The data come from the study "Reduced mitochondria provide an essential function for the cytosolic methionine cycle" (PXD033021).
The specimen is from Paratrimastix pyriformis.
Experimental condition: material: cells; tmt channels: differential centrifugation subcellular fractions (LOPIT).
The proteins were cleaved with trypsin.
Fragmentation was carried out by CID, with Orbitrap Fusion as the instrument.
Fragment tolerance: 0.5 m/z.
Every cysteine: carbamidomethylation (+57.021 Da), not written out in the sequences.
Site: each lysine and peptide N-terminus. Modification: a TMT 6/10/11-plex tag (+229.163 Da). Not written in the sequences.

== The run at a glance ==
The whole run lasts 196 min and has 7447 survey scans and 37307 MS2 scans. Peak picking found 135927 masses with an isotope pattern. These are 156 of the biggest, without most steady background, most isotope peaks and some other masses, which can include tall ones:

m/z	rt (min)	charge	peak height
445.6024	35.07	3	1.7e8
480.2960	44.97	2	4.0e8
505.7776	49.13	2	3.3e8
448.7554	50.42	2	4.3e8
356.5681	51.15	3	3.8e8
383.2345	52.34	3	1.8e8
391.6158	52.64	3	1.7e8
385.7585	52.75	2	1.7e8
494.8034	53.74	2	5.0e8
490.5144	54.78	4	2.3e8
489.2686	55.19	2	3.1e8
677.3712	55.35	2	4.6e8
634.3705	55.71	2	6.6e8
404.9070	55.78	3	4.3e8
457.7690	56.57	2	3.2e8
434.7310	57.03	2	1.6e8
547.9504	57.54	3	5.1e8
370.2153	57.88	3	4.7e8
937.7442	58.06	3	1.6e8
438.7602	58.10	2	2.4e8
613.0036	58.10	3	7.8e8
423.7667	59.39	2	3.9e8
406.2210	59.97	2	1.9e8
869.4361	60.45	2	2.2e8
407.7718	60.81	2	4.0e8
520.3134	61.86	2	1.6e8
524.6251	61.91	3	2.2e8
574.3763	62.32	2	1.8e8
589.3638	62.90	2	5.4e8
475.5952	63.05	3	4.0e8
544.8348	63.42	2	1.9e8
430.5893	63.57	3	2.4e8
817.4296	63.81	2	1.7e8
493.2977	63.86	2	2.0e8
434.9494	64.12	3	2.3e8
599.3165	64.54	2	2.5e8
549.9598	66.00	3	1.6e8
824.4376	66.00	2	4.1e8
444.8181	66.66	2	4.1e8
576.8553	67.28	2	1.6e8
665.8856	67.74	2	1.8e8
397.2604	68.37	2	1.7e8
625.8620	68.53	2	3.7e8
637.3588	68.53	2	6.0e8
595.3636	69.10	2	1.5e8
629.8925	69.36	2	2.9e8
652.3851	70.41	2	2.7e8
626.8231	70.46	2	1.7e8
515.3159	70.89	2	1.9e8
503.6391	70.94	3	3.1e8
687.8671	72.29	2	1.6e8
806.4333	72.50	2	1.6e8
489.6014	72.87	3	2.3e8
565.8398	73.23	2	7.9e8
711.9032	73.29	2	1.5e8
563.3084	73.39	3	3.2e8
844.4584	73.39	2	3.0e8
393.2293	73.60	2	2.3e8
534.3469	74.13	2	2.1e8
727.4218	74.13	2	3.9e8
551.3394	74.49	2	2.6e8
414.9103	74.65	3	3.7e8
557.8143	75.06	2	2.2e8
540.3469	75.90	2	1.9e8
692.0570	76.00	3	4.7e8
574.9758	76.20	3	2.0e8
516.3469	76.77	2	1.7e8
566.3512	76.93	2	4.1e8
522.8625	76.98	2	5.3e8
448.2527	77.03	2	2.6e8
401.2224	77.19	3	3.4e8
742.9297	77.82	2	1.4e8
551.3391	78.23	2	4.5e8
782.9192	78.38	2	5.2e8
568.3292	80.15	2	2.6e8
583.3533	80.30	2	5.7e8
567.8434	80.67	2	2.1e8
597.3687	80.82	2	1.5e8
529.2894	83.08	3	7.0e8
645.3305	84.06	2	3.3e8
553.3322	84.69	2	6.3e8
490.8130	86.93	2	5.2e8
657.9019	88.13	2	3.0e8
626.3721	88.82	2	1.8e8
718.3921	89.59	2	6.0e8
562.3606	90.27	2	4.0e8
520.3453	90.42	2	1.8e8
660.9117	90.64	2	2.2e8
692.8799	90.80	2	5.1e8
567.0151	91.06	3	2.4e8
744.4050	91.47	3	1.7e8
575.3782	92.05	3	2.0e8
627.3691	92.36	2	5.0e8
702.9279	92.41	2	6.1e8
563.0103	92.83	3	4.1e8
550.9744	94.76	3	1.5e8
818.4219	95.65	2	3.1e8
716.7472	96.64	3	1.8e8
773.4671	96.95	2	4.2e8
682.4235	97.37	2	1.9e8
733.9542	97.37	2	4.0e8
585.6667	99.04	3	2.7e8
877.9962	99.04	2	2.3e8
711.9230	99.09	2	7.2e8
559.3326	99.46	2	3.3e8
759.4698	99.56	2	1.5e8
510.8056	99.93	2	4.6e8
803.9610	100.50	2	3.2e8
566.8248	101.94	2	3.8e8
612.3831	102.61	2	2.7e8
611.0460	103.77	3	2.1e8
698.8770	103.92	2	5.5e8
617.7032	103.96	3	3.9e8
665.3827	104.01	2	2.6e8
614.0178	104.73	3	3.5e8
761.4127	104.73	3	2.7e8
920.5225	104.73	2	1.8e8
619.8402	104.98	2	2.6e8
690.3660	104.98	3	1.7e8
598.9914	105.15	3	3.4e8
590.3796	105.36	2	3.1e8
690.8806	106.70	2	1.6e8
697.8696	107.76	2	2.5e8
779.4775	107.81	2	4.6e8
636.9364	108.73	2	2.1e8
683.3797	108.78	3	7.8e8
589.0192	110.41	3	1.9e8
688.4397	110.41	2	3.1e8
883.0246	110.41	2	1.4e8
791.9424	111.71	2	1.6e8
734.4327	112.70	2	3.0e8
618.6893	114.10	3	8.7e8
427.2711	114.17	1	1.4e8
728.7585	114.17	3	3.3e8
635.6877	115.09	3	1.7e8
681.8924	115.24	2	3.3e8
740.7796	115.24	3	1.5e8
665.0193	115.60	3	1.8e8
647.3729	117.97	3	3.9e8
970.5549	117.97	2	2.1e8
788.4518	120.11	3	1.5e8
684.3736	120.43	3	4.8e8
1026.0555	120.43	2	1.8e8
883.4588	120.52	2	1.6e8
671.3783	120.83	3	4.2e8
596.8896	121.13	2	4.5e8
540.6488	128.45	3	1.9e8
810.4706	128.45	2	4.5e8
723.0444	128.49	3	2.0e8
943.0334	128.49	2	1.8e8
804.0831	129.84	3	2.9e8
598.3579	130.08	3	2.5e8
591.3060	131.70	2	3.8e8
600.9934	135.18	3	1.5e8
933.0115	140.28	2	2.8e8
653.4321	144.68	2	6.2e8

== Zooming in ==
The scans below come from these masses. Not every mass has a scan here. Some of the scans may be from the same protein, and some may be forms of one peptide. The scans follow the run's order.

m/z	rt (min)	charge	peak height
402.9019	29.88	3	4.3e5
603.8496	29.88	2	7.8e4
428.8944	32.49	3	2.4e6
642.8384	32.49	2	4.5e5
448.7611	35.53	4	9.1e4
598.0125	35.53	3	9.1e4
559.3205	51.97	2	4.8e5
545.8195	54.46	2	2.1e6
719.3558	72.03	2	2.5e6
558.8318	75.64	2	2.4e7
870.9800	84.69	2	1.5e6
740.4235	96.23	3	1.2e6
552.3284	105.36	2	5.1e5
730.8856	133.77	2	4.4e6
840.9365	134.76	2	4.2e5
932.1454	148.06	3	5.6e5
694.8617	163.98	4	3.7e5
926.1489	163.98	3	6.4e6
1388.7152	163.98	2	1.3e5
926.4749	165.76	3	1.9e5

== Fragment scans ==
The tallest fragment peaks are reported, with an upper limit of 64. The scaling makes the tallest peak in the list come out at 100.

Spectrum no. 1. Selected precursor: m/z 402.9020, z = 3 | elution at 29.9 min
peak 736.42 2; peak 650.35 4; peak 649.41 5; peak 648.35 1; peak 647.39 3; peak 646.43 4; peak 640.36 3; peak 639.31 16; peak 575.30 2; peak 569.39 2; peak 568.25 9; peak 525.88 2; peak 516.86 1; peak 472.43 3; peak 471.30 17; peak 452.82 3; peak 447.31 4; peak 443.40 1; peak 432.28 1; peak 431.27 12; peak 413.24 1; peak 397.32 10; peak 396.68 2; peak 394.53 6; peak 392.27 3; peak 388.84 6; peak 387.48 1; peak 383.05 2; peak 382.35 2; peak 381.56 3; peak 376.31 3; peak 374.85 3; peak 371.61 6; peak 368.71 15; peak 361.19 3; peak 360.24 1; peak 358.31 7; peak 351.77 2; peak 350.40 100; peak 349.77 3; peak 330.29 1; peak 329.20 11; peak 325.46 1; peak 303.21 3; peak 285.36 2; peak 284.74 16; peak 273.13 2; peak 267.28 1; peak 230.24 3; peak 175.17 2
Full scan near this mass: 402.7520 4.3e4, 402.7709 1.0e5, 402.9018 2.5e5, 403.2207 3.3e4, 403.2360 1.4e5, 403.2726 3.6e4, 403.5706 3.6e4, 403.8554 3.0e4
Hits:
  GAIPAHQQR 0.99
Annotated peaks: y4^2 or b4^2 at 284.74, y2 at 303.21, b2 at 358.31, y6^2 at 368.71, b6^2 at 388.84, precursor-18^3 at 397.32, y3 at 431.27, y3 isotope at 432.28, b7^2 at 452.82, b3 at 471.30, b3 isotope at 472.43, y4 at 568.25, y4 isotope at 569.39, y5 or b5 at 639.31

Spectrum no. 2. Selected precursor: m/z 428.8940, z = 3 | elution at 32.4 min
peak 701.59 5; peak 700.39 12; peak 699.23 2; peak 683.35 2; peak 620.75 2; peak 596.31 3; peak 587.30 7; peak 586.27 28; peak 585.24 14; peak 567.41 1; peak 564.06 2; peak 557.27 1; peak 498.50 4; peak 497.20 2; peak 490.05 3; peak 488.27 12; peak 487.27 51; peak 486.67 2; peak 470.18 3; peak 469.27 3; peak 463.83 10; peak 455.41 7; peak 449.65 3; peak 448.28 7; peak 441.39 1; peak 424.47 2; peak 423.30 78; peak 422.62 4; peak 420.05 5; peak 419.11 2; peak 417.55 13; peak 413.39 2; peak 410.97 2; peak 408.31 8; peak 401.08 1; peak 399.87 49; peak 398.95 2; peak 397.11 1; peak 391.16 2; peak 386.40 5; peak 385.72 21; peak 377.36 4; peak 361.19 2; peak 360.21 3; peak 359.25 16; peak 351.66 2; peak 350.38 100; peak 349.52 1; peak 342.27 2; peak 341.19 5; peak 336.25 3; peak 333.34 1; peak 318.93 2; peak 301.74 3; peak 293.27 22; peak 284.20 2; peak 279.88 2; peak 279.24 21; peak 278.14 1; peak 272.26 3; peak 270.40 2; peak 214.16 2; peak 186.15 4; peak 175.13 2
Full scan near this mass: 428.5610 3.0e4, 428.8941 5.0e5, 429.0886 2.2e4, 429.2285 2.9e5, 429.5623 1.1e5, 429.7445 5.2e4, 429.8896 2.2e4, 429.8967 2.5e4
Hits:
  MSHNVQSPR 0.99
Annotated peaks: y2 at 272.26, b3^2 at 293.27, b4^2 at 350.38, y3 at 359.25, y3 isotope at 360.21, b5^2 at 399.87, precursor-18^3 at 423.30, b2 at 448.28, b6^2 at 463.83, y4-18 at 469.27, y4 at 487.27, y4 isotope at 488.27, b3 at 585.24, y5 at 586.27, y5 isotope at 587.30, y6 at 700.39, y6 isotope at 701.59

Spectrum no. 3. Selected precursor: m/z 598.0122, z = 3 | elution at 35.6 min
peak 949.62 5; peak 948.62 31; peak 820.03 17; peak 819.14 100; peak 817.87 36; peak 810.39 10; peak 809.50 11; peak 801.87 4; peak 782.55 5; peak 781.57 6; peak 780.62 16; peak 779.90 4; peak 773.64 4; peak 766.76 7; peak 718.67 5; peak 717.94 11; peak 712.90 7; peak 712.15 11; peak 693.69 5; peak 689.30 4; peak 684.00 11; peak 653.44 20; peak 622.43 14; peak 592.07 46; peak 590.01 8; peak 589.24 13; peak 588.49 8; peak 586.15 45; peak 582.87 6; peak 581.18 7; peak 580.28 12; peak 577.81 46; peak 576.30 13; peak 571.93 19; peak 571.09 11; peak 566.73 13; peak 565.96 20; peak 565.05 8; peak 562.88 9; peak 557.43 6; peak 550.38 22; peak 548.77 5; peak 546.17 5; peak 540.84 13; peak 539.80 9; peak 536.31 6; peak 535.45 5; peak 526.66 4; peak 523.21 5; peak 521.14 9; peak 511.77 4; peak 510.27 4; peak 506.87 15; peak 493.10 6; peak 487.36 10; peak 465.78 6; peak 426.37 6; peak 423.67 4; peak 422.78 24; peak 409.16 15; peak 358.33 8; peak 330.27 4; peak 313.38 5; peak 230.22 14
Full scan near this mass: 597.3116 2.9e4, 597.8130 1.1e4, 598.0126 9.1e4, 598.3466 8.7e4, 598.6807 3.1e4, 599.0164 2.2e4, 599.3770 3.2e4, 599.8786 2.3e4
Hits:
  QEKPASAPVGHGR 0.99
Annotated peaks: a1 at 330.27, b1 at 358.33, b3^2 at 422.78, b2 at 487.36, b5^2 at 506.87, b6^2 at 550.38, b7^2 at 586.15, precursor-18^3 at 592.07, y6 at 622.43, y11^2 at 653.44, b9^2 at 684.00, y12^2 at 717.94, y8 at 780.62, y8 isotope at 781.57, b12^2 at 809.50, y10 at 948.62, y10 isotope at 949.62

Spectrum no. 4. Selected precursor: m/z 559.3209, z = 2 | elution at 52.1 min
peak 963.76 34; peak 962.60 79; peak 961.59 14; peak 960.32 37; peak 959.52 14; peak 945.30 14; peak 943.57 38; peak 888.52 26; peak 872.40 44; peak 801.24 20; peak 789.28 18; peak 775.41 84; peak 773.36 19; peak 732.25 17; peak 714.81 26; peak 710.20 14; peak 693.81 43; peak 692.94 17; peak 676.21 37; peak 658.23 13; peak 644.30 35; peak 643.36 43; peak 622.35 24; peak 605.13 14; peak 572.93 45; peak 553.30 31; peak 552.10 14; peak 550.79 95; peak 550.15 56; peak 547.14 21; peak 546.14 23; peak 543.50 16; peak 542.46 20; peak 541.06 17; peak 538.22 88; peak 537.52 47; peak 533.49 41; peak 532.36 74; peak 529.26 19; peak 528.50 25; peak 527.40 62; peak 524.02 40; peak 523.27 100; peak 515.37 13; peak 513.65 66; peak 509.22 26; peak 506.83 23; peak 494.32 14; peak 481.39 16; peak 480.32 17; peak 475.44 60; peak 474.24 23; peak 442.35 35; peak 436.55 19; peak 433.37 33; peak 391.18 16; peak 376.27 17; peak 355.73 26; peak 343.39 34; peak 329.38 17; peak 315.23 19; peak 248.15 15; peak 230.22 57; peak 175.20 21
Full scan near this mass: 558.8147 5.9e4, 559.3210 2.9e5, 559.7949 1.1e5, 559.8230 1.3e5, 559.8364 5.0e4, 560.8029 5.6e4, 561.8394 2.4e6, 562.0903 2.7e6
Hits:
  LVAQCAAR 0.80
Annotated peaks: y1 at 175.20, a1 at 315.23, b1 at 343.39, b2 at 442.35, precursor-18^2 at 550.15, y5 at 605.13, y6 at 676.21, y7 at 775.41, b6 at 872.40, b7 at 943.57

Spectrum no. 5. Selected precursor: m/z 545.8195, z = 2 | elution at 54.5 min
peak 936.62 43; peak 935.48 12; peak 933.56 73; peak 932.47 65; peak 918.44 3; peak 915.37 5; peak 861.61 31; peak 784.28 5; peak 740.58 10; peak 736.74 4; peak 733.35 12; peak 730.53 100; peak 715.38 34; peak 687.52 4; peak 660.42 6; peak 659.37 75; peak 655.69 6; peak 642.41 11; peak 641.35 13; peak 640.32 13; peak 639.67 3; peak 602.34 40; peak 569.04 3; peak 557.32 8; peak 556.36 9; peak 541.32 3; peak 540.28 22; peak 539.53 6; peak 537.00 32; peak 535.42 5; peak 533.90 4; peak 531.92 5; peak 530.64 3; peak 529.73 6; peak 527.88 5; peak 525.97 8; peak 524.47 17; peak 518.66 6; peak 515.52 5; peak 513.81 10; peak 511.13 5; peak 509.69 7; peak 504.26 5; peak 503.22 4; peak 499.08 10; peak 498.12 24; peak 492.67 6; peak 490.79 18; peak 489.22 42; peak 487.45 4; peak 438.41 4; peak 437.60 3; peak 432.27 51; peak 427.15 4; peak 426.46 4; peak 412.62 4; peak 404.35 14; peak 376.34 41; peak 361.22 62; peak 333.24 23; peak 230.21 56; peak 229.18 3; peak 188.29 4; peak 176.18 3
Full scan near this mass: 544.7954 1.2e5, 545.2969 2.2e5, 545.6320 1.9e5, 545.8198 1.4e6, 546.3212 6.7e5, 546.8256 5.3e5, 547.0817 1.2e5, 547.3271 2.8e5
Hits: not identified

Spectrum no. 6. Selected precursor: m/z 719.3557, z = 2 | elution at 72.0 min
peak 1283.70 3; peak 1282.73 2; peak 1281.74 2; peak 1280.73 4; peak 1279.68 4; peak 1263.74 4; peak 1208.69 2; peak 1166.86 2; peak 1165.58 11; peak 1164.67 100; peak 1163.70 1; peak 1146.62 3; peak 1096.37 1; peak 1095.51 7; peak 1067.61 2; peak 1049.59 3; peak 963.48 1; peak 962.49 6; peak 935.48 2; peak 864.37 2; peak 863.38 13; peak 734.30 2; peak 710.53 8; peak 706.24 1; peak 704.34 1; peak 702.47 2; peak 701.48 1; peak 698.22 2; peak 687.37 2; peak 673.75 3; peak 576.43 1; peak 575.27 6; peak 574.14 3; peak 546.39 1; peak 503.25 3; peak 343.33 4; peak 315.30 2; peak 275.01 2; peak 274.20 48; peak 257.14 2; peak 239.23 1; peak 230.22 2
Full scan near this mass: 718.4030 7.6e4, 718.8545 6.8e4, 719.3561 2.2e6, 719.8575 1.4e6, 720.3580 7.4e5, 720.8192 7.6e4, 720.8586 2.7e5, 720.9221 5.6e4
Hits:
  LCACEVSDVR 0.99
Annotated peaks: y2 at 274.20, b1 at 343.33, b2 at 503.25, b3 at 574.14, y5 at 575.27, y5 isotope at 576.43, precursor-18^2 at 710.53, b5 at 863.38, b6 at 962.49, b6 isotope at 963.48, b7 at 1049.59, y9 at 1095.51, y9 isotope at 1096.37, b8-18 at 1146.62, b8 at 1164.67, b8 isotope at 1165.58, b9 at 1263.74

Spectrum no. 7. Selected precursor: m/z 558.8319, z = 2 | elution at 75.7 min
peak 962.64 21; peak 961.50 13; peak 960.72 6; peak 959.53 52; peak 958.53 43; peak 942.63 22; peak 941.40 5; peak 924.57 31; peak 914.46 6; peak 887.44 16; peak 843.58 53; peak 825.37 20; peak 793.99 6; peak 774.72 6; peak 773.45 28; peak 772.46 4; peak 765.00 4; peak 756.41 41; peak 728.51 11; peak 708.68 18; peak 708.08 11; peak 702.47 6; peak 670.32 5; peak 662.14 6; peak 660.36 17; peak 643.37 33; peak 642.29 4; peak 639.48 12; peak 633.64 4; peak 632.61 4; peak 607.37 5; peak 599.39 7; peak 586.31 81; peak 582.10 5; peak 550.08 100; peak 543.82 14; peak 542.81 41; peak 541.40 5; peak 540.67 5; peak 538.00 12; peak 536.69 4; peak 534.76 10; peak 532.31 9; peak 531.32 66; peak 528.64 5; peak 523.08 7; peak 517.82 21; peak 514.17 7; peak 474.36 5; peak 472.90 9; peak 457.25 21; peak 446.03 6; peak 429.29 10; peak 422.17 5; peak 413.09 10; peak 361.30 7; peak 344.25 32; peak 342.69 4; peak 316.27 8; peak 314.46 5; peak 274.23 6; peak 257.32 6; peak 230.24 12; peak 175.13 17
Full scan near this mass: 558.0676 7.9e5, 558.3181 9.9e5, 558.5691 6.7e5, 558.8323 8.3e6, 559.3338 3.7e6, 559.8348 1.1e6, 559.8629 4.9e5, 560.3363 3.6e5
Hits:
  NLEGLSVR 0.99
Annotated peaks: y1 at 175.13, y2 at 274.23, a1 at 316.27, b1 at 344.25, y3 at 361.30, a2 at 429.29, b2 at 457.25, y4 at 474.36, y5 at 531.32, y5 isotope at 532.31, precursor-18^2 at 550.08, b3 at 586.31, y6-18 at 642.29, b4 at 643.37, y6 at 660.36, b5 at 756.41, y7 at 773.45, b6-18 at 825.37, b6 at 843.58, b7-18 at 924.57, b7 at 942.63

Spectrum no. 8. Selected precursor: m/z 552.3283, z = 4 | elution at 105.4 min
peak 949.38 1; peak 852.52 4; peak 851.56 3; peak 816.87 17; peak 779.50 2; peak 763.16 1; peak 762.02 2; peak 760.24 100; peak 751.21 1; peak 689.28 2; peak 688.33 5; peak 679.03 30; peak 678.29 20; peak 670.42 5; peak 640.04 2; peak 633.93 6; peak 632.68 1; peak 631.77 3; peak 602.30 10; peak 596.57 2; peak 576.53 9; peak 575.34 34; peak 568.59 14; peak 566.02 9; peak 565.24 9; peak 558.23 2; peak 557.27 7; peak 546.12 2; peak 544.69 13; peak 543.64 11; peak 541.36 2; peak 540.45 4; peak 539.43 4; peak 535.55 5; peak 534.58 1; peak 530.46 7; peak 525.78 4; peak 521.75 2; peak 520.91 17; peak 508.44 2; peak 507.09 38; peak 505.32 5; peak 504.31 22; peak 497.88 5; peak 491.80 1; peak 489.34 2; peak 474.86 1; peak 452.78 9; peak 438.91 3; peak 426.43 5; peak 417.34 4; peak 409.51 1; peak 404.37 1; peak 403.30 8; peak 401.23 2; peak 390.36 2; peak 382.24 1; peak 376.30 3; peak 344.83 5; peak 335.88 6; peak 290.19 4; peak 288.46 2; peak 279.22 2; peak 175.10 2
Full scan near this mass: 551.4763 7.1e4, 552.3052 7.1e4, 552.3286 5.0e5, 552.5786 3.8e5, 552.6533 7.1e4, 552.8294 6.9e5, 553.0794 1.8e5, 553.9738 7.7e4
Hits:
  HVIRPLLAPEYIATLDR 0.95
Annotated peaks: y2 at 290.19, y6^2 at 344.83, y3 at 403.30, y3 isotope at 404.37, y7^2 at 426.43, b10^3 at 452.78, y4 at 504.31, y4 isotope at 505.32, b11^3 at 507.09, b7-18^2 at 520.91, y9^2 at 539.43, y14^3 at 543.64, b12^3 at 544.69, b8^2 at 565.24, b13^3 at 568.59, y5 at 575.34, y5 isotope at 576.53, b14^3 at 602.30, y6-18 at 670.42, b16^3 or b10^2 at 678.29, y6 at 688.33, y6 isotope at 689.28, b11^2 at 760.24, b12^2 at 816.87, y7 at 851.56

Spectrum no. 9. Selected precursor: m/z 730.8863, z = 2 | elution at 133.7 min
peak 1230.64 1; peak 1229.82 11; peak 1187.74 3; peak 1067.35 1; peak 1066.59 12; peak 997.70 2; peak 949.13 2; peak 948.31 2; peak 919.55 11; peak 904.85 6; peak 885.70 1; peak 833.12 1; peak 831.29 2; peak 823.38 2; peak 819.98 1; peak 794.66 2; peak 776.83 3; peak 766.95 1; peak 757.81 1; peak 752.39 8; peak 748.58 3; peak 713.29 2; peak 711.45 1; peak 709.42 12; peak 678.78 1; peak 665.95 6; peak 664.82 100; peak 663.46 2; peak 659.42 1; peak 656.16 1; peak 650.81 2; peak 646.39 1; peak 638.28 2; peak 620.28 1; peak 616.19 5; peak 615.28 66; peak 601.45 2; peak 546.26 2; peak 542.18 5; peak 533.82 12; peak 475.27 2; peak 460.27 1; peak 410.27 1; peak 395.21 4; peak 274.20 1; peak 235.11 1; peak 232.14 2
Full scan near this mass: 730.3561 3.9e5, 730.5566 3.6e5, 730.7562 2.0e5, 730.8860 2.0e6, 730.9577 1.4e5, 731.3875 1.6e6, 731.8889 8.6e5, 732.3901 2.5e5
Hits:
  GTSYAPIFYVN 0.99
Annotated peaks: y2 at 232.14, y3 at 395.21, y4 at 542.18, b5 at 709.42, y6 at 752.39, y7 at 823.38, b7 at 919.55, b8 at 1066.59, b9 at 1229.82, b9 isotope at 1230.64

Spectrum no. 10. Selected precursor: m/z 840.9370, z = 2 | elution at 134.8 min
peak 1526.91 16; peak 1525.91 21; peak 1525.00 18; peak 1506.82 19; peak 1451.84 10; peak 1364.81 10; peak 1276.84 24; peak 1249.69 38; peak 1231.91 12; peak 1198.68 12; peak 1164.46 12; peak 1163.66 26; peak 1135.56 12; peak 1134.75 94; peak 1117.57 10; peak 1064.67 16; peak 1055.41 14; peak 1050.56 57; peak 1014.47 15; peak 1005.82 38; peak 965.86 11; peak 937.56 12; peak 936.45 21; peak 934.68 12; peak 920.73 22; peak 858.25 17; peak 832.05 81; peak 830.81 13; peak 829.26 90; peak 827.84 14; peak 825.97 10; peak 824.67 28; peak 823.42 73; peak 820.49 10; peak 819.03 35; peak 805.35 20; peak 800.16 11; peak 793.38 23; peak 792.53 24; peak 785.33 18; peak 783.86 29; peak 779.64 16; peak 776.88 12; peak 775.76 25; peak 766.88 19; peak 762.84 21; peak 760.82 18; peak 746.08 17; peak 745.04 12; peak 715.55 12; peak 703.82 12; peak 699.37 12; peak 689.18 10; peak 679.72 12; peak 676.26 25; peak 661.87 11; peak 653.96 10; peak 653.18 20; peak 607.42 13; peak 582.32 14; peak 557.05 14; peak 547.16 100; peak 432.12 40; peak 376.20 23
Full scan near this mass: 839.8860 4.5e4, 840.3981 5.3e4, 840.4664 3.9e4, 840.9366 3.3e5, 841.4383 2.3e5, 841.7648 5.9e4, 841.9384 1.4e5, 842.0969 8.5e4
Hits:
  SDDEFLNLLTER 0.99
Annotated peaks: b2 at 432.12, b3 at 547.16, b4 at 676.26, b5-18 at 805.35, b5 at 823.42, precursor-18^2 at 832.05, b6 at 936.45, b6 isotope at 937.56, y8 at 1005.82, b7 at 1050.56, y9-17 at 1117.57, y9 at 1134.75, y9 isotope at 1135.56, b8 at 1163.66, y10 at 1249.69, b9 at 1276.84, y11 at 1364.81, b11 at 1506.82

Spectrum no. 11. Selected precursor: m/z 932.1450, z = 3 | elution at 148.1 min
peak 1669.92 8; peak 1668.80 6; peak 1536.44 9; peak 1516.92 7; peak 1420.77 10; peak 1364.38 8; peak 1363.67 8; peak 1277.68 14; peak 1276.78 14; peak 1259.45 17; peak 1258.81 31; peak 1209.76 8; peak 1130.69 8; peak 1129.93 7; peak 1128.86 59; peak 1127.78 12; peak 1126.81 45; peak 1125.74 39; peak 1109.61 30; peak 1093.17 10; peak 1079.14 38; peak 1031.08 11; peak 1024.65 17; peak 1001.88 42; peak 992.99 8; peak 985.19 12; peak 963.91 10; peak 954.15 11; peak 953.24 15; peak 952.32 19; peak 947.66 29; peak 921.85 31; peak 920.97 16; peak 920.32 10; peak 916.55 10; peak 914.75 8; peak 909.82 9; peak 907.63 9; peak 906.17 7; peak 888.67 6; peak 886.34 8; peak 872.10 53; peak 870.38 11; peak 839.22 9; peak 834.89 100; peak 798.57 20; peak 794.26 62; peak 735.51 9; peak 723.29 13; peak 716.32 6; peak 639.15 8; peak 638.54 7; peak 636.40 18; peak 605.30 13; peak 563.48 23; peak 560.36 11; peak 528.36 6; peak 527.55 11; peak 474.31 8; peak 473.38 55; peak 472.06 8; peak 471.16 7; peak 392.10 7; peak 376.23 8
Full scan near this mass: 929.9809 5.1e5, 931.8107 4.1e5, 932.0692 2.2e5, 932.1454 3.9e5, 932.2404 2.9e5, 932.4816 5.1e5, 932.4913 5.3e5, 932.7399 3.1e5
Hits:
  TPTPPAFLAPFM[Oxidation]PQVPTTSEFDR via the M+2 peak 0.55
  TPTPPAFLAPFM[Oxidation]PQ[Deamidated]VPTTSEFDR via the M+1 peak 0.20
Either deamidation, or the instrument picked a heavier isotope.
Annotated peaks for the leading candidate: b7^2 at 471.16, b9^2 at 563.48, y11^2 at 639.15, b5 at 723.29, b6 at 794.26, b13-18^2 at 798.57, y14^2 at 834.89, y15^2 at 870.38, b15^2 at 920.97, y8 at 952.32, y8 isotope at 953.24, b9 at 1125.74, y11-17 at 1259.45, b12 at 1516.92

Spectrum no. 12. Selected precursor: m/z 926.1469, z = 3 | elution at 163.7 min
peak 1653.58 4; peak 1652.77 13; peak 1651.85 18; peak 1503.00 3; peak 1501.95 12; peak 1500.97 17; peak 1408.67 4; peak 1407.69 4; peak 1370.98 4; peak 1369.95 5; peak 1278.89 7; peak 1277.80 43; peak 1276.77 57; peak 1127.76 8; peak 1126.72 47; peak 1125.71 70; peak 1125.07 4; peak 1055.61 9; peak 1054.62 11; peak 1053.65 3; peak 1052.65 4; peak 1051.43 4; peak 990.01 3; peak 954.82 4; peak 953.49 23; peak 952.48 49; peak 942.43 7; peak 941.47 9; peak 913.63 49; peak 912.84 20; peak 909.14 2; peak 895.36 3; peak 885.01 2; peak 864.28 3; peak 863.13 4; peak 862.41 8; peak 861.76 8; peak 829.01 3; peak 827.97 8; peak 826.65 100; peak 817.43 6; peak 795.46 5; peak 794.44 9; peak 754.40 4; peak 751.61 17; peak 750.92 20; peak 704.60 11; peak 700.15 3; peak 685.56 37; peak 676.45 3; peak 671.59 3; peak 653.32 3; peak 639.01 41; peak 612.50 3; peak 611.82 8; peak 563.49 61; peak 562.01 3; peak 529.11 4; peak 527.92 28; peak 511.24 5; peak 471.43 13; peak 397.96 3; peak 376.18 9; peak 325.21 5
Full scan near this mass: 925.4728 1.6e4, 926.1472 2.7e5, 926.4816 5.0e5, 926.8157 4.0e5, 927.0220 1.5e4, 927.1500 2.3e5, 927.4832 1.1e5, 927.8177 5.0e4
Hits:
  TPTPPAFLAPFMPQVPTTSEFDR 0.99
Annotated peaks: b7^2 at 471.43, b8^2 at 527.92, b9^2 at 563.49, b10^2 at 611.82, y11^2 at 639.01, y5 at 653.32, b11-18^2 at 676.45, b11^2 at 685.56, y12^2 at 704.60, b12^2 at 750.92, y6 at 754.40, b6 at 794.44, b6 isotope at 795.46, y14-18^2 at 817.43, y14^2 at 826.65, b15^2 at 912.84, b7 at 941.47, y8 at 952.48, y8 isotope at 953.49, y9 at 1051.43, b8 at 1054.62, b9 at 1125.71, b9 isotope at 1126.72, y11 at 1276.77, y11 isotope at 1277.80, b11 at 1369.95, b11 isotope at 1370.98, y12 at 1407.69, y12 isotope at 1408.67, b12 at 1500.97, b12 isotope at 1501.95, y14 at 1651.85, y14 isotope at 1652.77

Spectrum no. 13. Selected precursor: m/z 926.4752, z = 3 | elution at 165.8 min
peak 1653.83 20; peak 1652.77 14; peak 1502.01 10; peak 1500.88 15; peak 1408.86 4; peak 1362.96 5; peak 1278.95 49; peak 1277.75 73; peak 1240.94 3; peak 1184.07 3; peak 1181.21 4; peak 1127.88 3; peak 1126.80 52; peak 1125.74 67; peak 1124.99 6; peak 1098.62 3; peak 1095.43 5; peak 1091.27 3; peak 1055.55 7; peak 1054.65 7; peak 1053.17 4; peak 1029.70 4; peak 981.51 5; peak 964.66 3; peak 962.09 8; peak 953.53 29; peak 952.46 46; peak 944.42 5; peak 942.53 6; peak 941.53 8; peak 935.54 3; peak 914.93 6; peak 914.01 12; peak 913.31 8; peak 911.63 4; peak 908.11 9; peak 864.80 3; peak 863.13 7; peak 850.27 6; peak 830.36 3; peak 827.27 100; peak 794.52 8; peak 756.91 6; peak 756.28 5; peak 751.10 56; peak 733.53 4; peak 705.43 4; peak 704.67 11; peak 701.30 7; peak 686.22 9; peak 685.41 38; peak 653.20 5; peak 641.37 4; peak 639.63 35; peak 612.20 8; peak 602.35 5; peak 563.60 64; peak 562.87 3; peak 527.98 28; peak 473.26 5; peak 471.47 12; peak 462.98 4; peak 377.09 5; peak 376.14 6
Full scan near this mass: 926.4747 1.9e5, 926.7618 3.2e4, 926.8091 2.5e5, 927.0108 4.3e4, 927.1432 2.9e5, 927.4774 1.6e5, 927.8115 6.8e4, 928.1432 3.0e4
Relative to scan 12, the neutral mass is about 0.98 Da heavier. Recurring here: scan 12's b9, b9^2, b11^2, b12, b12^2, y5, y8 and y12^2.
Hits:
  TPTPPAFLAPFMPQ[Deamidated]VPTTSEFDR 0.80
Annotated peaks: b7^2 at 471.47, b8^2 at 527.98, b9^2 at 563.60, y11^2 at 639.63, y5 at 653.20, b11^2 at 685.41, y12^2 at 704.67, b12^2 at 751.10, b6 at 794.52, y14^2 at 827.27, y8-17 at 935.54, b7 at 941.53, b7 isotope at 942.53, y8 at 952.46, y8 isotope at 953.53, b16^2 at 962.09, b8 at 1054.65, b9 at 1125.74, b9 isotope at 1126.80, y11 at 1277.75, y11 isotope at 1278.95, b12 at 1500.88, b12 isotope at 1502.01, y14 at 1652.77

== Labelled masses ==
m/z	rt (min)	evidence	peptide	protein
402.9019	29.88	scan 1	GAIPAHQQR	Cytoplasmic dynein 2 heavy chain 1 (A0ABQ8UDN6)
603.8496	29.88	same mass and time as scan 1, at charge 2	GAIPAHQQR	Cytoplasmic dynein 2 heavy chain 1 (A0ABQ8UDN6)
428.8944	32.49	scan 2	MSHNVQSPR	Transmembrane CLPTM1 family protein (A0ABQ8UM54)
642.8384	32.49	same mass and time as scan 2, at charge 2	MSHNVQSPR	Transmembrane CLPTM1 family protein (A0ABQ8UM54)
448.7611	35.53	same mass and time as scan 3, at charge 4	QEKPASAPVGHGR	Spindle pole body protein - Sad1p (A0ABQ8UN08)
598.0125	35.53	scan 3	QEKPASAPVGHGR	Spindle pole body protein - Sad1p (A0ABQ8UN08)
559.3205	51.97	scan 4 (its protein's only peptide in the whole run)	LVAQCAAR (uncertain)	Protein HIRA (A0ABQ8USB5), if the peptide is right (rests on one peptide)
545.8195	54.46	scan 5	no label	-
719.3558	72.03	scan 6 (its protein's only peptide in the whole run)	LCACEVSDVR	Uncharacterized protein (A0ABQ8UAE2) (rests on one peptide)
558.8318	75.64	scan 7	NLEGLSVR	Transmembrane CLPTM1 family protein (A0ABQ8UM54)
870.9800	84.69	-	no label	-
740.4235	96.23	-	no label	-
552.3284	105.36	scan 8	HVIRPLLAPEYIATLDR	Spindle pole body protein - Sad1p (A0ABQ8UN08)
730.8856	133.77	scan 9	GTSYAPIFYVN	Transmembrane CLPTM1 family protein (A0ABQ8UM54)
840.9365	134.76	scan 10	SDDEFLNLLTER	Beta-ketoacyl synthase (A0ABQ8UV11)
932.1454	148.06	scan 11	TPTPPAFLAPFM[Oxidation]PQVPTTSEFDR via the M+2 peak (uncertain)	Transmembrane CLPTM1 family protein (A0ABQ8UM54), if the peptide is right
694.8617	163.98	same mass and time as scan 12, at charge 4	TPTPPAFLAPFMPQVPTTSEFDR	Transmembrane CLPTM1 family protein (A0ABQ8UM54)
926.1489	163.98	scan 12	TPTPPAFLAPFMPQVPTTSEFDR	Transmembrane CLPTM1 family protein (A0ABQ8UM54)
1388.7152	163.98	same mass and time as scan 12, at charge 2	TPTPPAFLAPFMPQVPTTSEFDR	Transmembrane CLPTM1 family protein (A0ABQ8UM54)
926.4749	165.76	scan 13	TPTPPAFLAPFMPQ[Deamidated]VPTTSEFDR (uncertain)	Transmembrane CLPTM1 family protein (A0ABQ8UM54), if the peptide is right

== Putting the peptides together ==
- Scans 2, 7, 9 and 12: 4 peptides of Transmembrane CLPTM1 family protein (PAPYR_3652, A0ABQ8UM54). These scans cover residues 48-70, 248-258, 283-291 and 362-369 of its 648 residues. Scans 11 and 13 may belong here too.
- Scans 3 and 8: 2 peptides of Spindle pole body protein - Sad1p (PAPYR_6251, A0ABQ8UN08). These scans cover residues 24-36 and 128-144 of its 334 residues.